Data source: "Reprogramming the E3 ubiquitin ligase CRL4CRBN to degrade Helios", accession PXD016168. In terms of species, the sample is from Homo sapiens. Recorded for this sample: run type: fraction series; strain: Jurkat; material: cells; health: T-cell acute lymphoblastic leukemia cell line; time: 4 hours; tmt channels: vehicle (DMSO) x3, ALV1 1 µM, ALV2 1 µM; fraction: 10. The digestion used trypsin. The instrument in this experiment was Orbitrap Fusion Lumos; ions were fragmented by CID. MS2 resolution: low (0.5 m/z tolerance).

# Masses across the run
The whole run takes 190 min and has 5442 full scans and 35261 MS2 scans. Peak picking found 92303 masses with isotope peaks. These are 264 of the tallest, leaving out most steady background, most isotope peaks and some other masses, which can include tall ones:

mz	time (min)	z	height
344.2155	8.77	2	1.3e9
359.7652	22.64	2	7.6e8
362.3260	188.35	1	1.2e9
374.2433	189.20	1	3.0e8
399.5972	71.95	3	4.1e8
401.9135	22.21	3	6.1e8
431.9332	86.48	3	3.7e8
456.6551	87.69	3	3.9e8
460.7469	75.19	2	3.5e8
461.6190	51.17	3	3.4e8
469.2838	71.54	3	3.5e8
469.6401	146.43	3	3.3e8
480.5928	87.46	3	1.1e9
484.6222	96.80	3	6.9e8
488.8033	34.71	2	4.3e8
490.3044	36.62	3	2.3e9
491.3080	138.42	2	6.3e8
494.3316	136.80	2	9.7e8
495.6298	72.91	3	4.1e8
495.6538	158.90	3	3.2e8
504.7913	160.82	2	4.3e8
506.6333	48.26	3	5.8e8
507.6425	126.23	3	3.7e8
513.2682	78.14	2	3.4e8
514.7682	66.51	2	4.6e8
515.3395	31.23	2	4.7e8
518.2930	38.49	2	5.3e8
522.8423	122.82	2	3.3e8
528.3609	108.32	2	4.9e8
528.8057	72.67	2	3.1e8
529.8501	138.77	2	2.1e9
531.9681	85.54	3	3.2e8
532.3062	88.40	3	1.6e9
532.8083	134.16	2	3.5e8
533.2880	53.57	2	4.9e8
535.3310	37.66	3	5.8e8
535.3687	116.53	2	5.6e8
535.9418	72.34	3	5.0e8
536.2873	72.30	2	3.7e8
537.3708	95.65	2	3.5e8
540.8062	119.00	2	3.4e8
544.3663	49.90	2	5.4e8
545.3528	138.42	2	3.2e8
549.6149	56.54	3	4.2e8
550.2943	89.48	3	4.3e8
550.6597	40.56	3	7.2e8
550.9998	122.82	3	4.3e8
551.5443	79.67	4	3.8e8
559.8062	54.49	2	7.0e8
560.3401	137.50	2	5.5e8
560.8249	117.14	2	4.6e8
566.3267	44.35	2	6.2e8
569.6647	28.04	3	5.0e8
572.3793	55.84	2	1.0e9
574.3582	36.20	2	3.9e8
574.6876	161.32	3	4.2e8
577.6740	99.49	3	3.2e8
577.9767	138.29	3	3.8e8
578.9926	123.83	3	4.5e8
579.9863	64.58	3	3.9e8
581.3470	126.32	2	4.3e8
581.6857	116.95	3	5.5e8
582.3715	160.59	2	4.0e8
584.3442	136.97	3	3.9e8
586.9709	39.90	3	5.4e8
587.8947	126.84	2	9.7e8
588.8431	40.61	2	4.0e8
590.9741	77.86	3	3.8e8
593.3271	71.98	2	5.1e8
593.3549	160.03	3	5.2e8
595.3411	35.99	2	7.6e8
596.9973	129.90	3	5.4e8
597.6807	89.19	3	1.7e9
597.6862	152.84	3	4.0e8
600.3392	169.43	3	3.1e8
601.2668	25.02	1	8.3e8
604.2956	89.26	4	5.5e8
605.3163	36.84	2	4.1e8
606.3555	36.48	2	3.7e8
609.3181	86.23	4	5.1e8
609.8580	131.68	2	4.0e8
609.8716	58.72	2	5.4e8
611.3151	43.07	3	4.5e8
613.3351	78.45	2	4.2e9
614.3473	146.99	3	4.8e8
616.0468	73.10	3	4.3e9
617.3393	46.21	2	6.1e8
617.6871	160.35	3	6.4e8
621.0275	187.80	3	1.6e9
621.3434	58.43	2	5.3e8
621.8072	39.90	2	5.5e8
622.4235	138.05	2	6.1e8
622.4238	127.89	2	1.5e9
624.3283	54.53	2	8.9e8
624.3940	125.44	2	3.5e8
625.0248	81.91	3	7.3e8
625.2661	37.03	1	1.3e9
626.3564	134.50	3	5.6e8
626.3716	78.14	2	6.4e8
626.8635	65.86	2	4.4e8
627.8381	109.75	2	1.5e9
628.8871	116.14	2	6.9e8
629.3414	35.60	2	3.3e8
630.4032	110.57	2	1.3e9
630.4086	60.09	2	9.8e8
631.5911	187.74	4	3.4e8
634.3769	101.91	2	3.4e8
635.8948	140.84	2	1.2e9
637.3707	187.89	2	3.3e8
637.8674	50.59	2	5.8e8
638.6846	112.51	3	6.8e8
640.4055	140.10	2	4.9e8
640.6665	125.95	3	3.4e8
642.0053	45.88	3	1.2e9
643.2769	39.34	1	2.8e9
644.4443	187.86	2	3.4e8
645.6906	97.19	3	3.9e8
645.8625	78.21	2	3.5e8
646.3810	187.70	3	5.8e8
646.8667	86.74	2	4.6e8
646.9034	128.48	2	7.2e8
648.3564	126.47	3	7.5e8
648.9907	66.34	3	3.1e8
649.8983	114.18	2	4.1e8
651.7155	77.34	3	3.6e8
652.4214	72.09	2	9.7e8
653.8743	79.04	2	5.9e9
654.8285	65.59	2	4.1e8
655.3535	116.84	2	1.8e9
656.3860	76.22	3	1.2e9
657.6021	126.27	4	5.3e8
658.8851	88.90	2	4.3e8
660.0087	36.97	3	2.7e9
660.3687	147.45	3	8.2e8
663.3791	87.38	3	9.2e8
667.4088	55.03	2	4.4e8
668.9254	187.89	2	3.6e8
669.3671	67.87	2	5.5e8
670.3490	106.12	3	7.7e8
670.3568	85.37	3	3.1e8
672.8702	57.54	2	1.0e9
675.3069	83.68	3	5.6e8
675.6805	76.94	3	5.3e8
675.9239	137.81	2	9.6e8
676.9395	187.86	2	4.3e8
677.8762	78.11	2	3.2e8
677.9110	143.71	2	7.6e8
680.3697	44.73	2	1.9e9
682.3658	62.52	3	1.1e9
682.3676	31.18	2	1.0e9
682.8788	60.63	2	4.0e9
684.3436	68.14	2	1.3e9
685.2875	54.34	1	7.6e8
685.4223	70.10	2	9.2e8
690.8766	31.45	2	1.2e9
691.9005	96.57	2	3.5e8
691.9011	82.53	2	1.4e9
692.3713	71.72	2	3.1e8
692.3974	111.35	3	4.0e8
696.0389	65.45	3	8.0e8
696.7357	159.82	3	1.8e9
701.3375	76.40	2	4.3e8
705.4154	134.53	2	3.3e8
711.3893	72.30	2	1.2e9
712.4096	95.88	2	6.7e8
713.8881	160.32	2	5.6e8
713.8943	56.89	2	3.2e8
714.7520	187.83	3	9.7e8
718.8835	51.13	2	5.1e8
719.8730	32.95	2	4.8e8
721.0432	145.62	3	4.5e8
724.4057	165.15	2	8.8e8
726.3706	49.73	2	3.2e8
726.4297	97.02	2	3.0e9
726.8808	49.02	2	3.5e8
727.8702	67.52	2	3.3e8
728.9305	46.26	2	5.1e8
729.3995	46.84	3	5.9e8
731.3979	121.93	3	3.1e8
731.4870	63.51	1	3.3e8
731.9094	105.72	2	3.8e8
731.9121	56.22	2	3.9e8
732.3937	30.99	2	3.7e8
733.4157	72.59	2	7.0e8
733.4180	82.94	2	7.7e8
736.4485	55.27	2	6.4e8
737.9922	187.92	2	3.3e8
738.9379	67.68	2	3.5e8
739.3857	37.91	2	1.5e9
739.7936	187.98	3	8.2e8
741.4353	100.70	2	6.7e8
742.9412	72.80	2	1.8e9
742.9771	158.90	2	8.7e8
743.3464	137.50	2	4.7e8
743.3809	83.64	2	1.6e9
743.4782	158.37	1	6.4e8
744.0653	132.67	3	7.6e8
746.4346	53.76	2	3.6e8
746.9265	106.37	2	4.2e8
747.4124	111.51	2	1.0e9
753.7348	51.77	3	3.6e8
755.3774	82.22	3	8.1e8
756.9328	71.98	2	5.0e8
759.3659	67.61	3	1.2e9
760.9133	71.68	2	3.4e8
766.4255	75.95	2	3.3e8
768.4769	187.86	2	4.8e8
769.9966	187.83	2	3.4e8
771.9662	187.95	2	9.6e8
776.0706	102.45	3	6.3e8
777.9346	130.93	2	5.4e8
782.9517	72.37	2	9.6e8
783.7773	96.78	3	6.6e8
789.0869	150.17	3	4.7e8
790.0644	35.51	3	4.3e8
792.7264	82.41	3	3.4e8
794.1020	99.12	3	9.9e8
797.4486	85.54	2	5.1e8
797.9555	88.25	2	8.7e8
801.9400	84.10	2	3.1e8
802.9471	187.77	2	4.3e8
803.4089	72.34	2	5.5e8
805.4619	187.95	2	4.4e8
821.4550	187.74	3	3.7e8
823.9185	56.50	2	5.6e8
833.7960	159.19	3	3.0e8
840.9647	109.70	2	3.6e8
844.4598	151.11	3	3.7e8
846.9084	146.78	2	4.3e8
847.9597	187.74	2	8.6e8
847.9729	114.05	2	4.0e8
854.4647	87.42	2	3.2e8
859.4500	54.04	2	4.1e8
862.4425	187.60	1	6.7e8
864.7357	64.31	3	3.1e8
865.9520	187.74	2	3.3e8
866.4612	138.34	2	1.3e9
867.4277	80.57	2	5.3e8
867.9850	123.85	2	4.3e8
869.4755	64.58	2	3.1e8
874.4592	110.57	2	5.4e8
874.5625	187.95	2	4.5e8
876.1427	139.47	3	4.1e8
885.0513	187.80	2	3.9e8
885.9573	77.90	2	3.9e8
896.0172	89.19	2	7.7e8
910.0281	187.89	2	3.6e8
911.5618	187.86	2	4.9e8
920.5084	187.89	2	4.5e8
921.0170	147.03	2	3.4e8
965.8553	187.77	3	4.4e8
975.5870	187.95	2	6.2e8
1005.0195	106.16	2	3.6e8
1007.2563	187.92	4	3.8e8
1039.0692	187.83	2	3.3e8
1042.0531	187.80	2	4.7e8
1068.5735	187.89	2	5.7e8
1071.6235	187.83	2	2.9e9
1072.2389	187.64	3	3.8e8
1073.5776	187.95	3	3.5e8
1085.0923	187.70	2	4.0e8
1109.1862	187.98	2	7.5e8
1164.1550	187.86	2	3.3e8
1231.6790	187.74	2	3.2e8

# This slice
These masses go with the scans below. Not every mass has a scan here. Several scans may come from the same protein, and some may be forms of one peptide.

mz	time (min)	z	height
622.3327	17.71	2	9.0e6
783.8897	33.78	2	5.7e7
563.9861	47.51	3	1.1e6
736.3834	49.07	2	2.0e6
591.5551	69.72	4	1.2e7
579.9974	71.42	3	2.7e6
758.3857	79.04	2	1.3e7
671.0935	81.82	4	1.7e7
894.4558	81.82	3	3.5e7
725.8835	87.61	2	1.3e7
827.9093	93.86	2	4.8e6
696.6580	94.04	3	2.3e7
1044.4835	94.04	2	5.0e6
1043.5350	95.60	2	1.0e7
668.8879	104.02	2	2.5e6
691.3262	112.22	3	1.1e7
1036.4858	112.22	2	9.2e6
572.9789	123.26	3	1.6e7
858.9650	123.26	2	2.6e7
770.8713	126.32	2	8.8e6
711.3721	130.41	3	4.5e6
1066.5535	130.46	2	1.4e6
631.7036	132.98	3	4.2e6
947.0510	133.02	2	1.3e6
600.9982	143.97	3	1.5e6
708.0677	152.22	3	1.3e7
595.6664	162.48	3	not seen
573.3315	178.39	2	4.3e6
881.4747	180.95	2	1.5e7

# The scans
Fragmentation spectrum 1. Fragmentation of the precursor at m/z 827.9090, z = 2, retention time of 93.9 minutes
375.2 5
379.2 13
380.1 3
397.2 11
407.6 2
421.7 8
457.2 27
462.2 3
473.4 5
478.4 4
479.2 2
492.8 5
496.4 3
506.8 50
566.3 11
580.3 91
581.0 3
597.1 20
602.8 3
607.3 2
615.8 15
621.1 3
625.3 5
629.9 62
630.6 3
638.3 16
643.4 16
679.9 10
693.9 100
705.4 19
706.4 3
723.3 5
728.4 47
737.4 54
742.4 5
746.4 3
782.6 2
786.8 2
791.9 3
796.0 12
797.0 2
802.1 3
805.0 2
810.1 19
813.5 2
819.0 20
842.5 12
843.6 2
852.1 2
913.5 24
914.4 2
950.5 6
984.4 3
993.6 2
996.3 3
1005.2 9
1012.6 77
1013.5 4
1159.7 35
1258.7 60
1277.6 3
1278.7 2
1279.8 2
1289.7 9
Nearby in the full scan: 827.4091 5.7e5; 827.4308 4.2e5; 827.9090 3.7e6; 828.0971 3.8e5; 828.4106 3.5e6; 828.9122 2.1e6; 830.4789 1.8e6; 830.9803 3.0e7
Marked peaks:
| m/z | ion |
|---|---|
| 397.2 | y3 |
| 496.4 | y4 |
| 643.4 | y5 |
| 742.4 | y6 |
| 813.5 | y7 |
| 950.5 | y8 |
| 705.4 | b4 |
| 842.5 | b5 |
| 913.5 | b6 |
| 457.2 | b6 2+ |
| 1012.6 | b7 |
| 506.8 | b7 2+ |
| 1159.7 | b8 |
| 580.3 | b8 2+ |
| 1258.7 | b9 |
| 629.9 | b9 2+ |
| 693.9 | b10 2+ |
| 737.4 | b11 2+ |
| 379.2 | y3-H2O |
| 478.4 | y4-H2O |
| 625.3 | y5-H2O |
| 819.0 | precursor-H2O 2+ |
| 706.4 | b4 M+1 |
| 843.6 | b5 M+1 |
| 914.4 | b6 M+1 |
| 1013.5 | b7 M+1 |
Best candidate: (+229.16)-C(+57.02)LSDHAVFVQSY
Conf.: 99%
Other candidates: nothing close

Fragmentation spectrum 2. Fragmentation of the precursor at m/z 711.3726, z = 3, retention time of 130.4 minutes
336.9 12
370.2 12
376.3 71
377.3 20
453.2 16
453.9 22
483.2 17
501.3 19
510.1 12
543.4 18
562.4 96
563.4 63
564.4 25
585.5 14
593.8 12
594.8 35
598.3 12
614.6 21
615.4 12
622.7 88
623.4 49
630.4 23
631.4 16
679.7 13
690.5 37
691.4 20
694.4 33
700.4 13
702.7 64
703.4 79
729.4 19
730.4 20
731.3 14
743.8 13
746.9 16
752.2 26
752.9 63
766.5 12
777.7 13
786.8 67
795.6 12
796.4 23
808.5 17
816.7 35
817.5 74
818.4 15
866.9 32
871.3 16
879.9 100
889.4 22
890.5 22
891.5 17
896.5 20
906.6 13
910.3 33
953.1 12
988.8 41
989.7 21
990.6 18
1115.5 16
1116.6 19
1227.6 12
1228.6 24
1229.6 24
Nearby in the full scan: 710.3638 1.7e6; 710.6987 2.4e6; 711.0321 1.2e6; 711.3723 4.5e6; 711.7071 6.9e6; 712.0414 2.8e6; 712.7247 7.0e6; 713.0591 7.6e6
Marked peaks:
| m/z | ion |
|---|---|
| 376.3 | y1 |
| 562.4 | y2 |
| 690.5 | y3 |
| 622.7 | y9 2+ |
| 702.7 | y10 2+ |
| 752.2 | y11 2+ |
| 816.7 | y12 2+ |
| 501.3 | b6 |
| 630.4 | b7 |
| 729.4 | b8 |
| 889.4 | b9 |
| 1227.6 | b13 |
| 614.6 | b13 2+ |
| 483.2 | b6-H2O |
| 377.3 | y1 M+1 |
| 691.4 | y3 M+1 |
Best candidate: SGGLSVEVC(+57.02)GPALSQQWK(+229.16)
Conf.: 99%
Other candidates: nothing close

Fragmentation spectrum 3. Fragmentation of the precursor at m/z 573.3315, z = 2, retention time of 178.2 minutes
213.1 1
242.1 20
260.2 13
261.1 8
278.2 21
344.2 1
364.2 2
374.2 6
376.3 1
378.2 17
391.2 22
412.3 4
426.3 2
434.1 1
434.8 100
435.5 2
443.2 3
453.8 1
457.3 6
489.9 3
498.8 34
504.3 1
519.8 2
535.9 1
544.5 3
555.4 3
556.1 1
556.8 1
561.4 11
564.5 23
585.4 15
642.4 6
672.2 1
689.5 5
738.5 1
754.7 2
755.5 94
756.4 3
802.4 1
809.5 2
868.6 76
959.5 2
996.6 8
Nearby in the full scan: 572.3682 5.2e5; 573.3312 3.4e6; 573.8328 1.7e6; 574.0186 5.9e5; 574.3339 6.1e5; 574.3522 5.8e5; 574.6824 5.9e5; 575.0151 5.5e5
Marked peaks:
| m/z | ion |
|---|---|
| 278.2 | y2 |
| 391.2 | y3 |
| 561.4 | y5 |
| 689.5 | y6 |
| 457.3 | b2 |
| 585.4 | b3 |
| 642.4 | b4 |
| 755.5 | b5 |
| 868.6 | b6 |
| 996.6 | b7 |
| 260.2 | y2-H2O |
| 374.2 | y3-NH3 |
| 564.5 | precursor-H2O 2+ |
| 756.4 | b5 M+1 |
Best candidate: (+229.16)-NLQGLLQM
Conf.: 99%
Other candidates: nothing close

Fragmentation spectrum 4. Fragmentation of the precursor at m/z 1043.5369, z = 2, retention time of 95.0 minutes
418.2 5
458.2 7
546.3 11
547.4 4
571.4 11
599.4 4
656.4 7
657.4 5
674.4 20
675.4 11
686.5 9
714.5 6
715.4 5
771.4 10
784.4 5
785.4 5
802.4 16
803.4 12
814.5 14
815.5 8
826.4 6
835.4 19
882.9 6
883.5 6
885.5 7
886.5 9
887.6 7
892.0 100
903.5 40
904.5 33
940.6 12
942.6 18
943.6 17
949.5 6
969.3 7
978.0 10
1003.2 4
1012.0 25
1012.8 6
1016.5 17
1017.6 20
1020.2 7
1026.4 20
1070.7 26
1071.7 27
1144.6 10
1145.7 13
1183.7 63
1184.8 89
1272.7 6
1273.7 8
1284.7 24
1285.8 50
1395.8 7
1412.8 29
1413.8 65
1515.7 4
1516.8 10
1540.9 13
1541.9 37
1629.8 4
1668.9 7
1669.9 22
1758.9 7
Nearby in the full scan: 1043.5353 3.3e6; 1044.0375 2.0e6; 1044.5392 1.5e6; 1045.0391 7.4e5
Marked peaks: no ion series assigned
Best candidate: no confident match

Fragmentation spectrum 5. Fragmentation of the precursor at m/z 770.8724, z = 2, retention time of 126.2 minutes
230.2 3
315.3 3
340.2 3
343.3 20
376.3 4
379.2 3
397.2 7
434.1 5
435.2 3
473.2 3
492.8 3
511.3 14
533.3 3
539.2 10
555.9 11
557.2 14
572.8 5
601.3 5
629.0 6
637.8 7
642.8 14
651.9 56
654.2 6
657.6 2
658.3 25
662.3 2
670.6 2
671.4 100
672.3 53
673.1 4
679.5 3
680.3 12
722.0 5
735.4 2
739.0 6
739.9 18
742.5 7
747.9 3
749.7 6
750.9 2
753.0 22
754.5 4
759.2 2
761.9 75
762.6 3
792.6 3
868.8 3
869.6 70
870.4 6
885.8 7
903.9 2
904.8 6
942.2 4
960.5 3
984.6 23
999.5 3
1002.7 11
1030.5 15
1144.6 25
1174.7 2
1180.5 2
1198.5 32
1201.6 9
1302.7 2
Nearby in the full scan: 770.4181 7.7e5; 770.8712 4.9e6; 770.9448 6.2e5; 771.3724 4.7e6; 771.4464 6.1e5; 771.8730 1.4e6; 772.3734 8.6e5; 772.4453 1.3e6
Marked peaks:
| m/z | ion |
|---|---|
| 340.2 | y3 |
| 397.2 | y4 |
| 557.2 | y5 |
| 672.3 | y6 |
| 1030.5 | y9 |
| 1198.5 | y11 |
| 343.3 | b1 |
| 511.3 | b3 |
| 671.4 | b4 |
| 869.6 | b6 |
| 984.6 | b7 |
| 1144.6 | b8 |
| 1201.6 | b9 |
| 1302.7 | b10 |
| 379.2 | y4-H2O |
| 539.2 | y5-H2O |
| 654.2 | y6-H2O |
| 1180.5 | y11-H2O |
| 315.3 | a1 |
| 742.5 | a5 |
| 761.9 | precursor-H2O 2+ |
| 673.1 | y6 M+1 |
Best candidate: (+229.16)-LPAC(+57.02)VVDC(+57.02)GTGY
Conf.: 99%
Other candidates: nothing close

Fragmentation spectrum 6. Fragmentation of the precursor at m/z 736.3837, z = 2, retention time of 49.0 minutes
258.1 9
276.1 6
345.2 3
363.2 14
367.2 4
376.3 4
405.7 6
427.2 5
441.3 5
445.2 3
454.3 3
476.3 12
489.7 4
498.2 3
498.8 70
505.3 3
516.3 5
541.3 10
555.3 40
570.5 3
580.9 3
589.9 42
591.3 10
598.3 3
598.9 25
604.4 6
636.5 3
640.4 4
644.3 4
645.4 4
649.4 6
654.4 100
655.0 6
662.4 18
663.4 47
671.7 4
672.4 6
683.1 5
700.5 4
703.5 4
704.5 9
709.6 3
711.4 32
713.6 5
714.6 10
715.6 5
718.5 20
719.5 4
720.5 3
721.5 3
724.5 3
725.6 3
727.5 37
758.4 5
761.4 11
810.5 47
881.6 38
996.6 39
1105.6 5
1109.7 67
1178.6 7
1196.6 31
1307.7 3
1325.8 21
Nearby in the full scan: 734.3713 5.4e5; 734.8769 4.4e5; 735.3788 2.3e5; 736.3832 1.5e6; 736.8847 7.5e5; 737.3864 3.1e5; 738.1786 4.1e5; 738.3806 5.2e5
Marked peaks:
| m/z | ion |
|---|---|
| 276.1 | y2 |
| 363.2 | y3 |
| 476.3 | y4 |
| 591.3 | y5 |
| 662.4 | y6 |
| 761.4 | y7 |
| 1105.6 | y11 |
| 367.2 | b1 |
| 454.3 | b2 |
| 541.3 | b3 |
| 598.3 | b4 |
| 711.4 | b5 |
| 810.5 | b6 |
| 881.6 | b7 |
| 996.6 | b8 |
| 498.8 | b8 2+ |
| 1109.7 | b9 |
| 555.3 | b9 2+ |
| 1196.6 | b10 |
| 598.9 | b10 2+ |
| 1325.8 | b11 |
| 663.4 | b11 2+ |
| 258.1 | y2-H2O |
| 345.2 | y3-H2O |
| 644.3 | y6-H2O |
| 645.4 | y6-NH3 |
| 1178.6 | b10-H2O |
| 1307.7 | b11-H2O |
| 570.5 | a4 |
| 727.5 | precursor-H2O 2+ |
Best candidate: (+229.16)-HSSGIVADLSEQ
Conf.: 99%
Other candidates: nothing close

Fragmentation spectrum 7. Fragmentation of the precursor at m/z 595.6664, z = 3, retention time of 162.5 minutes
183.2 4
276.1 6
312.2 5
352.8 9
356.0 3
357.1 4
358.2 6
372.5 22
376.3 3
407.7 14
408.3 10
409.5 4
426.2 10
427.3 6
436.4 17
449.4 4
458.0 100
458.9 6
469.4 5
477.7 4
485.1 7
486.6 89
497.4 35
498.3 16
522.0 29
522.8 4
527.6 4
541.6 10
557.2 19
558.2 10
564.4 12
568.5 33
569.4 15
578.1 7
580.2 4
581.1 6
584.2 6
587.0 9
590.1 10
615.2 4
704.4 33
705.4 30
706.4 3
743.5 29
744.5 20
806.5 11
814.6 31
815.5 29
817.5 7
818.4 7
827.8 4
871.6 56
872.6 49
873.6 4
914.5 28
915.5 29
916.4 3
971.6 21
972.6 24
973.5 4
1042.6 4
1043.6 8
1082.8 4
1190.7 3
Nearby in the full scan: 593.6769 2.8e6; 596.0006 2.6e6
Marked peaks:
| m/z | ion |
|---|---|
| 312.2 | y2 |
| 426.2 | y3 |
| 557.2 | y4 |
| 704.4 | y5 |
| 352.8 | y5 2+ |
| 817.5 | y6 |
| 914.5 | y7 |
| 458.0 | y7 2+ |
| 971.6 | y8 |
| 486.6 | y8 2+ |
| 1042.6 | y9 |
| 522.0 | y9 2+ |
| 497.4 | b3 |
| 743.5 | b5 |
| 372.5 | b5 2+ |
| 814.6 | b6 |
| 871.6 | b7 |
| 436.4 | b7 2+ |
| 541.6 | b9 2+ |
| 469.4 | a3 |
| 568.5 | a4 |
| 498.3 | b3 M+1 |
Best candidate: (+229.16)-GPLVFAGPIFMNHR
Conf.: 99%
Other candidates: nothing close

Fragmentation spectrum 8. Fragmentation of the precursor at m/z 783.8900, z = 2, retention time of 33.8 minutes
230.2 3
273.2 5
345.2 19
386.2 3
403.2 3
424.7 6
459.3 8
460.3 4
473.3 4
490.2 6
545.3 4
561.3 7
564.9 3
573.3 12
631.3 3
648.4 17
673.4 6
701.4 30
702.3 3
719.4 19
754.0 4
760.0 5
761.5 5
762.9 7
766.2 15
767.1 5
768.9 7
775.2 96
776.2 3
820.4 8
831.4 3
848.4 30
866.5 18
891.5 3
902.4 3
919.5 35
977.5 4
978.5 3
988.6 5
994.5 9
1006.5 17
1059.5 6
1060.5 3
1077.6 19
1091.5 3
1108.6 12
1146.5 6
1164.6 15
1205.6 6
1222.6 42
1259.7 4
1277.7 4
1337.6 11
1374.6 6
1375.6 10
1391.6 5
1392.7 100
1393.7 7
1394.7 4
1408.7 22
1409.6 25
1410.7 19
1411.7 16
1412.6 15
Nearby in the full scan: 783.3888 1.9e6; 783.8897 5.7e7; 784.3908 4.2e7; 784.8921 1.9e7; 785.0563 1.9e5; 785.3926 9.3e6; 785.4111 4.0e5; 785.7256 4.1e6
Marked peaks:
| m/z | ion |
|---|---|
| 403.2 | y3 |
| 490.2 | y4 |
| 561.3 | y5 |
| 648.4 | y6 |
| 719.4 | y7 |
| 866.5 | y8 |
| 994.5 | y9 |
| 1108.6 | y10 |
| 1222.6 | y11 |
| 345.2 | b1 |
| 459.3 | b2 |
| 573.3 | b3 |
| 701.4 | b4 |
| 848.4 | b5 |
| 919.5 | b6 |
| 1006.5 | b7 |
| 1077.6 | b8 |
| 1164.6 | b9 |
| 1277.7 | b10 |
| 1392.7 | b11 |
| 273.2 | y2-NH3 |
| 386.2 | y3-NH3 |
| 473.3 | y4-NH3 |
| 631.3 | y6-NH3 |
| 977.5 | y9-NH3 |
| 1091.5 | y10-NH3 |
| 1205.6 | y11-NH3 |
| 831.4 | b5-NH3 |
| 902.4 | b6-NH3 |
| 988.6 | b7-H2O |
| 1059.5 | b8-H2O |
| 1146.5 | b9-H2O |
| 1259.7 | b10-H2O |
| 1374.6 | b11-H2O |
| 1375.6 | b11-NH3 |
| 545.3 | a3 |
| 673.4 | a4 |
| 820.4 | a5 |
| 891.5 | a6 |
| 775.2 | precursor-H2O 2+ |
| 978.5 | y9-NH3 M+1 |
| 1393.7 | b11 M+1 |
Best candidate: (+229.16)-DNNQFASASLDR
Conf.: 99%
Other candidates: nothing close

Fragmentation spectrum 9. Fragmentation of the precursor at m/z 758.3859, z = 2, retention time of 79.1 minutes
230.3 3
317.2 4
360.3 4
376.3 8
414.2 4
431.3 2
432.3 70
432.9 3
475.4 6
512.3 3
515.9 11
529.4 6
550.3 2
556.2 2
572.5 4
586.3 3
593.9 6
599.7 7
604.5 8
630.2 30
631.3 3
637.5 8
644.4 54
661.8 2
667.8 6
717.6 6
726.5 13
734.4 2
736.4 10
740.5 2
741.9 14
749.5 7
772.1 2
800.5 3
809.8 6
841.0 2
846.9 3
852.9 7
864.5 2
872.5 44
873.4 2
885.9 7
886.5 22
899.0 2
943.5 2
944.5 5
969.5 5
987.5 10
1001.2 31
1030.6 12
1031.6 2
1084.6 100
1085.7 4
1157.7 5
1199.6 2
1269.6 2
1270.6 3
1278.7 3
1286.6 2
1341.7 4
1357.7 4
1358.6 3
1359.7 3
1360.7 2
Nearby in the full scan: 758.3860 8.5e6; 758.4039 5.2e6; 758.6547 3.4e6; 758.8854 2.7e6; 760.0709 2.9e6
Marked peaks:
| m/z | ion |
|---|---|
| 630.2 | y5 |
| 872.5 | y7 |
| 1084.6 | y9 |
| 1199.6 | y10 |
| 317.2 | b1 |
| 644.4 | b4 |
| 886.5 | b6 |
| 1270.6 | b9 |
| 1341.7 | b10 |
| 432.3 | y3 or b2 |
| 987.5 | y8 or b7 |
| 749.5 | precursor-H2O 2+ |
| 631.3 | y5 M+1 |
| 873.4 | y7 M+1 |
| 1085.7 | y9 M+1 |
Best candidate: (+229.16)-SDPDLETPWAR
Conf.: 99%
Other candidates: nothing close

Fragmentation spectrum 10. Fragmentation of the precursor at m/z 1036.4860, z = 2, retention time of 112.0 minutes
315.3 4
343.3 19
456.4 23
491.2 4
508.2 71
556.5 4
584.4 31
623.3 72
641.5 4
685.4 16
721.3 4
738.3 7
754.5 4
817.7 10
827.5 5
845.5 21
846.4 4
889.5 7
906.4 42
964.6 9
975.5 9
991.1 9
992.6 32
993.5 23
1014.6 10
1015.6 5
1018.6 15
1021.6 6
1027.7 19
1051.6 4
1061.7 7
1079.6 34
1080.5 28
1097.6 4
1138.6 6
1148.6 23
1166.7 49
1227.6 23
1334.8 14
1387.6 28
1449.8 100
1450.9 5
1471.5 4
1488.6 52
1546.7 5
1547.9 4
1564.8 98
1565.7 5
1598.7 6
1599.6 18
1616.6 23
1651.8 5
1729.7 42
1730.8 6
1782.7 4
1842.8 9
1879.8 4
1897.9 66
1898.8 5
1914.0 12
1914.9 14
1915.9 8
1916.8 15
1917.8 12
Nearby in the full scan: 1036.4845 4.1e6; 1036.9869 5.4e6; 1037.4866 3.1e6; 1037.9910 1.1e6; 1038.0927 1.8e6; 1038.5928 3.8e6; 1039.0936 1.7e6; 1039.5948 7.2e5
Marked peaks:
| m/z | ion |
|---|---|
| 508.2 | y4 |
| 623.3 | y5 |
| 738.3 | y6 |
| 906.4 | y8 |
| 993.5 | y9 |
| 1080.5 | y10 |
| 1227.6 | y11 |
| 1387.6 | y12 |
| 1488.6 | y13 |
| 1616.6 | y14 |
| 1729.7 | y15 |
| 343.3 | b1 |
| 456.4 | b2 |
| 584.4 | b3 |
| 685.4 | b4 |
| 845.5 | b5 |
| 992.6 | b6 |
| 1079.6 | b7 |
| 1166.7 | b8 |
| 1334.8 | b10 |
| 1449.8 | b11 |
| 1564.8 | b12 |
| 1651.8 | b13 |
| 1897.9 | b15 |
| 491.2 | y4-NH3 |
| 721.3 | y6-NH3 |
| 889.5 | y8-NH3 |
| 1471.5 | y13-NH3 |
| 1598.7 | y14-H2O |
| 1599.6 | y14-NH3 |
| 827.5 | b5-H2O |
| 975.5 | b6-NH3 |
| 1061.7 | b7-H2O |
| 1148.6 | b8-H2O |
| 1546.7 | b12-H2O |
| 1879.8 | b15-H2O |
| 315.3 | a1 |
| 556.5 | a3 |
| 964.6 | a6 |
| 1051.6 | a7 |
| 1138.6 | a8 |
| 1027.7 | precursor-H2O 2+ |
| 846.4 | b5 M+1 |
| 1450.9 | b11 M+1 |
| 1565.7 | b12 M+1 |
| 1730.8 | y15 M+1 |
| 1898.8 | b15 M+1 |
Best candidate: (+229.16)-LLQTC(+57.02)FSSPADDSMDR
Conf.: 99%
Other candidates: nothing close

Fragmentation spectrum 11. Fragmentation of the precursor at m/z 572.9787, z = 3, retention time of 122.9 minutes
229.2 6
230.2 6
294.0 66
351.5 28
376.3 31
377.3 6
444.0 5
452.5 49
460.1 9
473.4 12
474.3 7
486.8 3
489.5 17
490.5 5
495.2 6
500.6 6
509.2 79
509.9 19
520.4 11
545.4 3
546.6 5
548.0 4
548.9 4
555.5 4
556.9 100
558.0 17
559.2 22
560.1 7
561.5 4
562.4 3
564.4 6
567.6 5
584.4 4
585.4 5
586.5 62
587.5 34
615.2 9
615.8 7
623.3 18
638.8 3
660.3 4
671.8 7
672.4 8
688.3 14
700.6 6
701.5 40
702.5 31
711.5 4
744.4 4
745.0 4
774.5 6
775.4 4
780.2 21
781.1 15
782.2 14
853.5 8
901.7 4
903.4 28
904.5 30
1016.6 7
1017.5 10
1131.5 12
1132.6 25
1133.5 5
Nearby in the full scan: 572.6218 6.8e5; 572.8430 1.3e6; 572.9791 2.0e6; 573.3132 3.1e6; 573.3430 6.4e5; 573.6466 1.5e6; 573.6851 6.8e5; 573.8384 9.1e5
Marked peaks:
| m/z | ion |
|---|---|
| 376.3 | y1 |
| 489.5 | y2 |
| 586.5 | y3 |
| 294.0 | y3 2+ |
| 701.5 | y4 |
| 351.5 | y4 2+ |
| 660.3 | b3 |
| 774.5 | b4 |
| 903.4 | b5 |
| 452.5 | b5 2+ |
| 1016.6 | b6 |
| 509.2 | b6 2+ |
| 1131.5 | b7 |
| 615.2 | b8 2+ |
| 520.4 | y7-H2O 2+ |
| 377.3 | y1 M+1 |
| 490.5 | y2 M+1 |
Best candidate: (+229.16)-EDWNEIDPIK(+229.16)
Conf.: 99%
Other candidates: nothing close

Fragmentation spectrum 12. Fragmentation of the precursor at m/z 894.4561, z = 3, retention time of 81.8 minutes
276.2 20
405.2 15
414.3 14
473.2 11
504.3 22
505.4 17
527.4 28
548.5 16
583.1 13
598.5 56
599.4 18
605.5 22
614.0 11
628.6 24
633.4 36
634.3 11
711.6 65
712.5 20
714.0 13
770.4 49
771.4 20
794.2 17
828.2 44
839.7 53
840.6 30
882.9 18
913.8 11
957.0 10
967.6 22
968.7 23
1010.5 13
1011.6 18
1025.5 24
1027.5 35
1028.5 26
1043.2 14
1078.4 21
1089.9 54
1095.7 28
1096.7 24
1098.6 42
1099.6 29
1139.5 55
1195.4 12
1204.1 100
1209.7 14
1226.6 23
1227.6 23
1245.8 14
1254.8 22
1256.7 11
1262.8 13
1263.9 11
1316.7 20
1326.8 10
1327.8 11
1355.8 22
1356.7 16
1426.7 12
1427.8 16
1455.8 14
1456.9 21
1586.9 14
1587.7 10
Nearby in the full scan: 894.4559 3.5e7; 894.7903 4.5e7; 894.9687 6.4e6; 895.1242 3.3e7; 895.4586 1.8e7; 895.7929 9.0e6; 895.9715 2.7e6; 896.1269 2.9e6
Marked peaks:
| m/z | ion |
|---|---|
| 276.2 | y2 |
| 405.2 | y3 |
| 504.3 | y4 |
| 633.4 | y5 |
| 770.4 | y6 |
| 1027.5 | y8 |
| 1098.6 | y9 |
| 1226.6 | y10 |
| 614.0 | y10 2+ |
| 1355.8 | y11 |
| 1426.7 | y12 |
| 714.0 | y12 2+ |
| 794.2 | y13 2+ |
| 1078.4 | y18 2+ |
| 414.3 | b2 |
| 527.4 | b3 |
| 598.5 | b4 |
| 711.6 | b5 |
| 839.7 | b6 |
| 967.6 | b7 |
| 1095.7 | b8 |
| 548.5 | b8 2+ |
| 628.6 | b9 2+ |
| 1326.8 | b10 |
| 1455.8 | b11 |
| 828.2 | b13 2+ |
| 1025.5 | b16 2+ |
| 1089.9 | b17 2+ |
| 1139.5 | b18 2+ |
| 1204.1 | b19 2+ |
| 1010.5 | y8-NH3 |
| 599.4 | b4 M+1 |
| 634.3 | y5 M+1 |
| 712.5 | b5 M+1 |
| 771.4 | y6 M+1 |
| 840.6 | b6 M+1 |
| 1028.5 | y8 M+1 |
| 1096.7 | b8 M+1 |
| 1099.6 | y9 M+1 |
| 1356.7 | y11 M+1 |
Best candidate: (+229.16)-ALLALQQQC(+57.02)AEQAQEHEVETR
Conf.: 99%
Other candidates: nothing close

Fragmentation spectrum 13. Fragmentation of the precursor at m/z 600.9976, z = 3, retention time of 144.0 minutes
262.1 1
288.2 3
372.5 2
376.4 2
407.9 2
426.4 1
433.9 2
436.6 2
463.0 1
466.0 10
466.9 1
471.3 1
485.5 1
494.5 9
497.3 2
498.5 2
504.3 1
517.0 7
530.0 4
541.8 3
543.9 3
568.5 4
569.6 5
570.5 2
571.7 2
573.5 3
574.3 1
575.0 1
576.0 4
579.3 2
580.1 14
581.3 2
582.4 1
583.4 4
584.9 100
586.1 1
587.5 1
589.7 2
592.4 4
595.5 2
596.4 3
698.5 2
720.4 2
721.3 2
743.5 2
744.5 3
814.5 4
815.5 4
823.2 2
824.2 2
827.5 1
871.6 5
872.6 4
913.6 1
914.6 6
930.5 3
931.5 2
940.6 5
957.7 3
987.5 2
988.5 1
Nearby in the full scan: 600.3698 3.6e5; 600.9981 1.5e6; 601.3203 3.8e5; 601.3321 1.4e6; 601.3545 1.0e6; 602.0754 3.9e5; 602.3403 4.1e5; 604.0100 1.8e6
Relative to scan 7, this peptide measures about 15.99 Da heavier. The peaks in common include scan 7's b3, b5, b6 and b7. Moved by the same mass, divided by the ion's charge: scan 7's y4 to 573.5, y5 to 720.4, y7 to 930.5, y7 2+ to 466.0, y8 to 987.5.
Marked peaks:
| m/z | ion |
|---|---|
| 573.5 | y4 |
| 720.4 | y5 |
| 930.5 | y7 |
| 466.0 | y7 2+ |
| 987.5 | y8 |
| 494.5 | y8 2+ |
| 530.0 | y9 2+ |
| 497.3 | b3 |
| 596.4 | b4 |
| 743.5 | b5 |
| 814.5 | b6 |
| 871.6 | b7 |
| 988.5 | y8 M+1 |
Best candidate: (+229.16)-GPLVFAGPIFM(+15.99)NHR
Conf.: 90%
Other candidates: nothing close

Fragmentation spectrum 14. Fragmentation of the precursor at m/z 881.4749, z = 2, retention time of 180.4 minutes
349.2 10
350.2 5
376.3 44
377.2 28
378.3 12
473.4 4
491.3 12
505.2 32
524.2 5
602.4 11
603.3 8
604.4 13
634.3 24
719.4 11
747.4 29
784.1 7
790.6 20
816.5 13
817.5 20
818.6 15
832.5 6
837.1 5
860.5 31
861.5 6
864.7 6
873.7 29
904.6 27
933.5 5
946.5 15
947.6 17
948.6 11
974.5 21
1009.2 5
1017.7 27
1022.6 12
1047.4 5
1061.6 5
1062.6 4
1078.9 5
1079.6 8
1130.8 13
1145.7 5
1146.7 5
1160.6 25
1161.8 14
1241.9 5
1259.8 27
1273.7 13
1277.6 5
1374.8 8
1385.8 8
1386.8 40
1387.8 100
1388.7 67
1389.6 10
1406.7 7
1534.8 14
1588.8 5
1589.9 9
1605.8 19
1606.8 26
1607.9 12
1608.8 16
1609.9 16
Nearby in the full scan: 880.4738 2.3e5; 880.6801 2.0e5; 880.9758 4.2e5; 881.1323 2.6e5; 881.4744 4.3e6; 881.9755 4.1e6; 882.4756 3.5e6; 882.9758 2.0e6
Marked peaks: no ion series assigned
Best candidate: none found

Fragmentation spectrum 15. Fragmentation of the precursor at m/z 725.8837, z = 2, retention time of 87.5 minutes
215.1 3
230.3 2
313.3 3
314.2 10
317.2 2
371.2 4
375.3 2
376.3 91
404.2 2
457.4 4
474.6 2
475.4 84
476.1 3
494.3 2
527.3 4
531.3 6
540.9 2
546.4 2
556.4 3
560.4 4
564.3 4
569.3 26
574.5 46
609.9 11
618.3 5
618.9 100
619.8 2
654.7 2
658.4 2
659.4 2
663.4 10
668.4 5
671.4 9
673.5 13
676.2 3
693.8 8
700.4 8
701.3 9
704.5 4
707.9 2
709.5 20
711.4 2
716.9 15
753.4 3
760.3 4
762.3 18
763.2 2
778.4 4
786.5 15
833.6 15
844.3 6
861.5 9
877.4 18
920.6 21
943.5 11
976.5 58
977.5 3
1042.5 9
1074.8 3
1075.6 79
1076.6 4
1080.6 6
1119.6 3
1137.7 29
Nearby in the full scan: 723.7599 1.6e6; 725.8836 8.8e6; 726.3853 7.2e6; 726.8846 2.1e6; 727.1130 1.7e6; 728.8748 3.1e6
Marked peaks: no ion series assigned
Best candidate: none found

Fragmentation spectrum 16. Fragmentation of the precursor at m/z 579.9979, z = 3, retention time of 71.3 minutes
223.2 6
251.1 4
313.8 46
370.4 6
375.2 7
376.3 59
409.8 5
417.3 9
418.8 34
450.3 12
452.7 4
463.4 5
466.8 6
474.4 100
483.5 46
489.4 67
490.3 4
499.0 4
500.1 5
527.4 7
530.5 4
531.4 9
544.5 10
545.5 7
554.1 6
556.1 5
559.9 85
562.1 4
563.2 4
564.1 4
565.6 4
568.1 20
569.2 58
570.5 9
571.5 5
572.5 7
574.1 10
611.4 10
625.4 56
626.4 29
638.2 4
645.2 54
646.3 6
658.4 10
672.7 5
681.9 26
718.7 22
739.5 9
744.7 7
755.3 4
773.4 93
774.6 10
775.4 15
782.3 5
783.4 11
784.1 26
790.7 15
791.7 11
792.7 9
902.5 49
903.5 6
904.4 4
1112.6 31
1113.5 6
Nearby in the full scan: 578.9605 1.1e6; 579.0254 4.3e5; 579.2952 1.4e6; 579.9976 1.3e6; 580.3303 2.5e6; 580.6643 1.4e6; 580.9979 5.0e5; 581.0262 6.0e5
Marked peaks:
| m/z | ion |
|---|---|
| 376.3 | y1 |
| 489.4 | y2 |
| 313.8 | y3 2+ |
| 739.5 | y4 |
| 370.4 | y4 2+ |
| 418.8 | y5 2+ |
| 483.5 | y6 2+ |
| 658.4 | b4 |
| 773.4 | b5 |
| 902.5 | b6 |
| 1112.6 | b8 |
| 625.4 | b9 2+ |
| 574.1 | precursor-H2O 3+ |
| 490.3 | y2 M+1 |
| 903.5 | b6 M+1 |
| 1113.5 | b8 M+1 |
Best candidate: (+229.16)-EEGIDEPLHIK(+229.16)
Conf.: 99%
Other candidates: nothing close

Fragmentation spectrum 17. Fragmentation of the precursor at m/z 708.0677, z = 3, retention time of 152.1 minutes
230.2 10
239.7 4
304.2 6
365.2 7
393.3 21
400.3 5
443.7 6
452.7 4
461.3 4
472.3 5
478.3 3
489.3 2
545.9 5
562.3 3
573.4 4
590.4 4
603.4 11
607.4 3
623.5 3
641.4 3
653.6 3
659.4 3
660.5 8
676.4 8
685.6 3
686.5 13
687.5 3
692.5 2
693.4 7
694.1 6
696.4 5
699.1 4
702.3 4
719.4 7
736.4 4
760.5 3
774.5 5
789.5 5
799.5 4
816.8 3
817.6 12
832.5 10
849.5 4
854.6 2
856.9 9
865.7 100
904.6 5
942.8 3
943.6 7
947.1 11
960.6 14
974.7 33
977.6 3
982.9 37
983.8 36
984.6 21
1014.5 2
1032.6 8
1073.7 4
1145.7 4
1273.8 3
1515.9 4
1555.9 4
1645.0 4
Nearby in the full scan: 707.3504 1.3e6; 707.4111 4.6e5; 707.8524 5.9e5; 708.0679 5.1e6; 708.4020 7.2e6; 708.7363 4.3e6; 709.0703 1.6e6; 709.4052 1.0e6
Marked peaks:
| m/z | ion |
|---|---|
| 478.3 | y3 |
| 239.7 | y3 2+ |
| 607.4 | y4 |
| 304.2 | y4 2+ |
| 736.4 | y5 |
| 849.5 | y6 |
| 977.6 | y7 |
| 489.3 | y7 2+ |
| 545.9 | y8 2+ |
| 653.6 | y10 2+ |
| 760.5 | y12 2+ |
| 865.7 | y14 2+ |
| 393.3 | b1 |
| 603.4 | b3 |
| 817.6 | b5 |
| 904.6 | b6 |
| 1032.6 | b7 |
| 1145.7 | b8 |
| 573.4 | b8 2+ |
| 1273.8 | b9 |
| 1515.9 | b11 |
| 1645.0 | b12 |
| 974.7 | b14 2+ |
| 461.3 | y3-NH3 |
| 590.4 | y4-NH3 |
| 719.4 | y5-NH3 |
| 832.5 | y6-NH3 |
| 960.6 | y7-NH3 |
| 1073.7 | y8-NH3 |
| 472.3 | b2-H2O |
| 686.5 | b4-H2O |
| 799.5 | b5-H2O |
| 365.2 | a1 |
| 856.9 | y14-H2O 2+ or y14-NH3 2+ |
| 702.3 | precursor-H2O 3+ |
| 687.5 | b4-H2O M+1 |
Best candidate: (+229.16)-YPLTISQLQIEEFRR
Conf.: 99%
Other candidates: nothing close

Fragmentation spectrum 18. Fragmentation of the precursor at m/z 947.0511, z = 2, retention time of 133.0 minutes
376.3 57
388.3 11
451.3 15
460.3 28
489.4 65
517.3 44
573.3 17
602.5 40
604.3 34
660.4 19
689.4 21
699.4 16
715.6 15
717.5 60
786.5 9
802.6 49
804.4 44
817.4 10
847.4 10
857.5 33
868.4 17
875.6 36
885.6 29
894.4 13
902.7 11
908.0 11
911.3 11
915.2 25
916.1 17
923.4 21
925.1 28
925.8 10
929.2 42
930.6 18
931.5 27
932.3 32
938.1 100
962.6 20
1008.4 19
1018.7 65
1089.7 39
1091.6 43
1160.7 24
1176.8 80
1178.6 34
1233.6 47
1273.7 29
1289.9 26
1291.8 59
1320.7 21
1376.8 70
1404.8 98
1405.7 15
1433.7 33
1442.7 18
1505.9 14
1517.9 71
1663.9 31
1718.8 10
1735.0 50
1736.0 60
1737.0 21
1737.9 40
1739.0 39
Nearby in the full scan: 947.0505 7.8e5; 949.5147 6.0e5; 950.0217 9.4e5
Marked peaks:
| m/z | ion |
|---|---|
| 376.3 | y1 |
| 489.4 | y2 |
| 602.5 | y3 |
| 715.6 | y4 |
| 802.6 | y5 |
| 931.5 | y6 |
| 1018.7 | y7 |
| 1089.7 | y8 |
| 1176.8 | y9 |
| 1289.9 | y10 |
| 1376.8 | y11 |
| 1505.9 | y12 |
| 388.3 | b2 |
| 517.3 | b3 |
| 604.3 | b4 |
| 717.5 | b5 |
| 804.4 | b6 |
| 875.6 | b7 |
| 962.6 | b8 |
| 1091.6 | b9 |
| 1178.6 | b10 |
| 1291.8 | b11 |
| 1404.8 | b12 |
| 1517.9 | b13 |
| 699.4 | b5-H2O |
| 786.5 | b6-H2O |
| 857.5 | b7-H2O |
| 1273.7 | b11-H2O |
| 689.4 | a5 or y11 2+ |
| 938.1 | precursor-H2O 2+ |
| 1405.7 | b12 M+1 |
Best candidate: (+229.16)-GTESLSASESLILK(+229.16)
Conf.: 99%
Other candidates: nothing close

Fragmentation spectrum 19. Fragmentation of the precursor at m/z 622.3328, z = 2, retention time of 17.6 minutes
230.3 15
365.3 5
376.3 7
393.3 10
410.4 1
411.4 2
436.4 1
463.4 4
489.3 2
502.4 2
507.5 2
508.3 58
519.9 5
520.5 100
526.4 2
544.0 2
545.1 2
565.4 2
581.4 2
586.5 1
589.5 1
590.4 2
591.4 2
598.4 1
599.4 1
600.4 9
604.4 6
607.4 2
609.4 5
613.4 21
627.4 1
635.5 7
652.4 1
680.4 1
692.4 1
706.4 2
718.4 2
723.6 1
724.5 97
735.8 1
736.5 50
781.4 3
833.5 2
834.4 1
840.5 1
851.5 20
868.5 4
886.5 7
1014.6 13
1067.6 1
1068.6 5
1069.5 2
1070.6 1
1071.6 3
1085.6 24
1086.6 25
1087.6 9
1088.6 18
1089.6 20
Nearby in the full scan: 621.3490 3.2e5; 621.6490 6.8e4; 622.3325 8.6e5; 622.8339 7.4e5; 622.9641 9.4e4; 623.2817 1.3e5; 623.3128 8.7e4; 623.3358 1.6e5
Marked peaks:
| m/z | ion |
|---|---|
| 376.3 | y1 |
| 463.4 | y2 |
| 520.5 | y3 |
| 635.5 | y4 |
| 736.5 | y5 |
| 851.5 | y6 |
| 393.3 | b1 |
| 508.3 | b2 |
| 609.4 | b3 |
| 724.5 | b4 |
| 781.4 | b5 |
| 868.5 | b6 |
| 718.4 | y5-H2O |
| 833.5 | y6-H2O |
| 591.4 | b3-H2O |
| 365.3 | a1 |
| 613.4 | precursor-H2O 2+ |
| 834.4 | y6-H2O M+1 |
Best candidate: (+229.16)-YDTDGSK(+229.16)
Conf.: 99%
Other candidates: nothing close

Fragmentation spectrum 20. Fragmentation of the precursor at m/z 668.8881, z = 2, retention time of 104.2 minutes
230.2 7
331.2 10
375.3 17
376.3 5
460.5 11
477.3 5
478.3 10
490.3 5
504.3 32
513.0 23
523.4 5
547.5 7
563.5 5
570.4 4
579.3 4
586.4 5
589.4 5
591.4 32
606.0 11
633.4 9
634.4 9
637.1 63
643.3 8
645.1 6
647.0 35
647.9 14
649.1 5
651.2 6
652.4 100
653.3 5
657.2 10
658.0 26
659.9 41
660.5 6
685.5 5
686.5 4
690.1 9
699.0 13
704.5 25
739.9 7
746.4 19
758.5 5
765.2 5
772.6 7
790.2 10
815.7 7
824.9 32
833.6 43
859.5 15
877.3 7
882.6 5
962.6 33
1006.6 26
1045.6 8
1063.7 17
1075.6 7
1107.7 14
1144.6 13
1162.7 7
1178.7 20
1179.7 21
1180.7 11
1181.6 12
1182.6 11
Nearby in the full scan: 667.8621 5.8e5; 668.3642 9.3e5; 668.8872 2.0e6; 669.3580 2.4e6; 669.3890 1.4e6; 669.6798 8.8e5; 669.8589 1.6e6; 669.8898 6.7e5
Marked peaks:
| m/z | ion |
|---|---|
| 375.3 | y3 |
| 504.3 | y4 |
| 633.4 | y5 |
| 746.4 | y6 |
| 859.5 | y7 |
| 1006.6 | y8 |
| 331.2 | b1 |
| 478.3 | b2 |
| 591.4 | b3 |
| 704.5 | b4 |
| 833.6 | b5 |
| 962.6 | b6 |
| 1063.7 | b7 |
| 1162.7 | b8 |
| 1045.6 | b7-H2O |
| 1144.6 | b8-H2O |
| 563.5 | a3 |
| 659.9 | precursor-H2O 2+ |
| 376.3 | y3 M+1 |
Best candidate: (+229.16)-TFIIEETVR
Conf.: 99%
Other candidates: nothing close

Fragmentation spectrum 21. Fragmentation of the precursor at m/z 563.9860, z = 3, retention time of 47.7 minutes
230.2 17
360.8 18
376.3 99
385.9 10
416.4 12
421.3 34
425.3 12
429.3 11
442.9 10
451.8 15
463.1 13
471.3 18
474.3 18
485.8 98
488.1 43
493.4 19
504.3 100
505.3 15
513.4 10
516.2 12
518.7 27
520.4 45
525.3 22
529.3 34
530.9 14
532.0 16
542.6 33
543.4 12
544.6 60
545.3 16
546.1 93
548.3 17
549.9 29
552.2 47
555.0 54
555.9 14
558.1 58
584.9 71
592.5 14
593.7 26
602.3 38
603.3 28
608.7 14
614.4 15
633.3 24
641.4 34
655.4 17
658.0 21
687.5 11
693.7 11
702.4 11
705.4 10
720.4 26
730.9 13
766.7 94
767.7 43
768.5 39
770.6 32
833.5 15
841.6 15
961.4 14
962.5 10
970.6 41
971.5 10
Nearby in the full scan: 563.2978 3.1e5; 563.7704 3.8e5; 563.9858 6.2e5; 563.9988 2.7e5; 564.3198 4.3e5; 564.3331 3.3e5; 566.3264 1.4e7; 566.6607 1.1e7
Marked peaks:
| m/z | ion |
|---|---|
| 376.3 | y1 |
| 504.3 | y2 |
| 633.3 | y3 |
| 720.4 | y4 |
| 360.8 | y4 2+ |
| 425.3 | y5 2+ |
| 471.3 | b2 |
| 641.4 | b4 |
| 770.6 | b5 |
| 385.9 | b5 2+ |
| 841.6 | b6 |
| 421.3 | b6 2+ |
| 970.6 | b7 |
| 485.8 | b7 2+ |
| 529.3 | b8 2+ |
| 702.4 | y4-H2O |
| 520.4 | b8-H2O 2+ |
| 584.9 | b9-H2O 2+ |
| 525.3 | y7 2+ or b3-NH3 |
| 658.0 | b10 2+ or y10-H2O 2+ |
| 558.1 | precursor-H2O 3+ |
| 505.3 | y2 M+1 |
| 971.5 | b7 M+1 |
Best candidate: (+229.16)-QLAVEAESEQK(+229.16)
Conf.: 99%
Other candidates: nothing close

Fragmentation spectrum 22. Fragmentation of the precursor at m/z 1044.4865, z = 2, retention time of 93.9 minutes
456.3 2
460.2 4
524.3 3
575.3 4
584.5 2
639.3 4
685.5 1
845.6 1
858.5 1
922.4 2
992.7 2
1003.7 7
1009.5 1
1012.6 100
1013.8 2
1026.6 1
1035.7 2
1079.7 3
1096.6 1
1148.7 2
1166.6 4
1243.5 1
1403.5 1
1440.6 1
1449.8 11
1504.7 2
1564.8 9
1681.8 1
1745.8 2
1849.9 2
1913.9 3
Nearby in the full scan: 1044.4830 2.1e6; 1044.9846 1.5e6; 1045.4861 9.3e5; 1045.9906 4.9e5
Relative to scan 10, the neutral mass is about 16.00 Da heavier. Recurring here: scan 10's b3, b4, b5, b6, b7, b8, b11 and b12. Shifted by that mass: scan 10's b15 to 1913.9, y4 to 524.3, y5 to 639.3, y8 to 922.4, y9 to 1009.5.
Marked peaks:
| m/z | ion |
|---|---|
| 524.3 | y4 |
| 639.3 | y5 |
| 922.4 | y8 |
| 1009.5 | y9 |
| 1243.5 | y11 |
| 1504.7 | y13 |
| 1745.8 | y15 |
| 584.5 | b3 |
| 685.5 | b4 |
| 845.6 | b5 |
| 992.7 | b6 |
| 1079.7 | b7 |
| 1166.6 | b8 |
| 1449.8 | b11 |
| 1564.8 | b12 |
| 1913.9 | b15 |
| 1148.7 | b8-H2O |
Best candidate: (+229.16)-LLQTC(+57.02)FSSPADDSM(+15.99)DR
Conf.: 99%
Other candidates: nothing close

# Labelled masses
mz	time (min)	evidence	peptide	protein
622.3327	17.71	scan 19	(+229.16)-YDTDGSK(+229.16)	ACTR3
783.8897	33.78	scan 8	(+229.16)-DNNQFASASLDR	COPB2
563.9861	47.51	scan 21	(+229.16)-QLAVEAESEQK(+229.16)	COPB2
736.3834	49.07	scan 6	(+229.16)-HSSGIVADLSEQ	PPP1R7
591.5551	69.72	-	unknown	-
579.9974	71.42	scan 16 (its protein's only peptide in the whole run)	(+229.16)-EEGIDEPLHIK(+229.16)	FBXW7 (rests on one peptide)
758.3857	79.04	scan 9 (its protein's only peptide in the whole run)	(+229.16)-SDPDLETPWAR	WDR59 (rests on one peptide)
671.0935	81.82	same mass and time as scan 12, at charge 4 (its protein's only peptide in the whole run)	(+229.16)-ALLALQQQC(+57.02)AEQAQEHEVETR	CEP250 (rests on one peptide)
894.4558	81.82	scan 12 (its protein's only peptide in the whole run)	(+229.16)-ALLALQQQC(+57.02)AEQAQEHEVETR	CEP250 (rests on one peptide)
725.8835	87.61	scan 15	unknown	-
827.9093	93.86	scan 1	(+229.16)-C(+57.02)LSDHAVFVQSY	SMAD4
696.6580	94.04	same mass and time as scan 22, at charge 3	(+229.16)-LLQTC(+57.02)FSSPADDSM(+15.99)DR	HSPBP1
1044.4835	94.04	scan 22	(+229.16)-LLQTC(+57.02)FSSPADDSM(+15.99)DR	HSPBP1
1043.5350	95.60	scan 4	unknown	-
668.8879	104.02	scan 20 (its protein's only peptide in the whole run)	(+229.16)-TFIIEETVR	KCNAB2 (rests on one peptide)
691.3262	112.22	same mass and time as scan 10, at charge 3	(+229.16)-LLQTC(+57.02)FSSPADDSMDR	HSPBP1
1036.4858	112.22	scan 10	(+229.16)-LLQTC(+57.02)FSSPADDSMDR	HSPBP1
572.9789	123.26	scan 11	(+229.16)-EDWNEIDPIK(+229.16)	GALNT2
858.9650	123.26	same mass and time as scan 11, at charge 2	(+229.16)-EDWNEIDPIK(+229.16)	GALNT2
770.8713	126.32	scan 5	(+229.16)-LPAC(+57.02)VVDC(+57.02)GTGY	ACTR3
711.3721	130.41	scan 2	SGGLSVEVC(+57.02)GPALSQQWK(+229.16)	GALNT2
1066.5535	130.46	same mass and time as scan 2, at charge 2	SGGLSVEVC(+57.02)GPALSQQWK(+229.16)	GALNT2
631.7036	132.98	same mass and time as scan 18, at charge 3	(+229.16)-GTESLSASESLILK(+229.16)	MYCBP2
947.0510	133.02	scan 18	(+229.16)-GTESLSASESLILK(+229.16)	MYCBP2
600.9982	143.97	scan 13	(+229.16)-GPLVFAGPIFM(+15.99)NHR	MYCBP2
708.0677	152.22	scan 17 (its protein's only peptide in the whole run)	(+229.16)-YPLTISQLQIEEFRR	CA8 (rests on one peptide)
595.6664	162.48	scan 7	(+229.16)-GPLVFAGPIFMNHR	MYCBP2
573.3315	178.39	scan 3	(+229.16)-NLQGLLQM	HSPBP1
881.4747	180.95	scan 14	unknown	-

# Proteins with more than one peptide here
- Scans 2 and 11: 2 peptides of Polypeptide N-acetylgalactosaminyltransferase 2 (GALNT2, Q10471). These scans cover residues 43-52 and 547-564 of its 571 residues.
- Scans 3, 10 and 22: 2 peptides of Hsp70-binding protein 1 (HSPBP1, Q9NZL4). These scans cover residues 44-51 and 344-359 of its 359 residues.
- Scans 5 and 19: 2 peptides of Actin-related protein 3 (ACTR3, P61158). These scans cover residues 5-16 and 245-251 of its 418 residues.
- Scans 7, 13 and 18: 2 peptides of E3 ubiquitin-protein ligase MYCBP2 (MYCBP2, O75592). These scans cover residues 877-890 and 2760-2773 of its 4678 residues.
- Scans 8 and 21: 2 peptides of Coatomer subunit beta' (COPB2, P35606). These scans cover residues 154-165 and 659-669 of its 906 residues.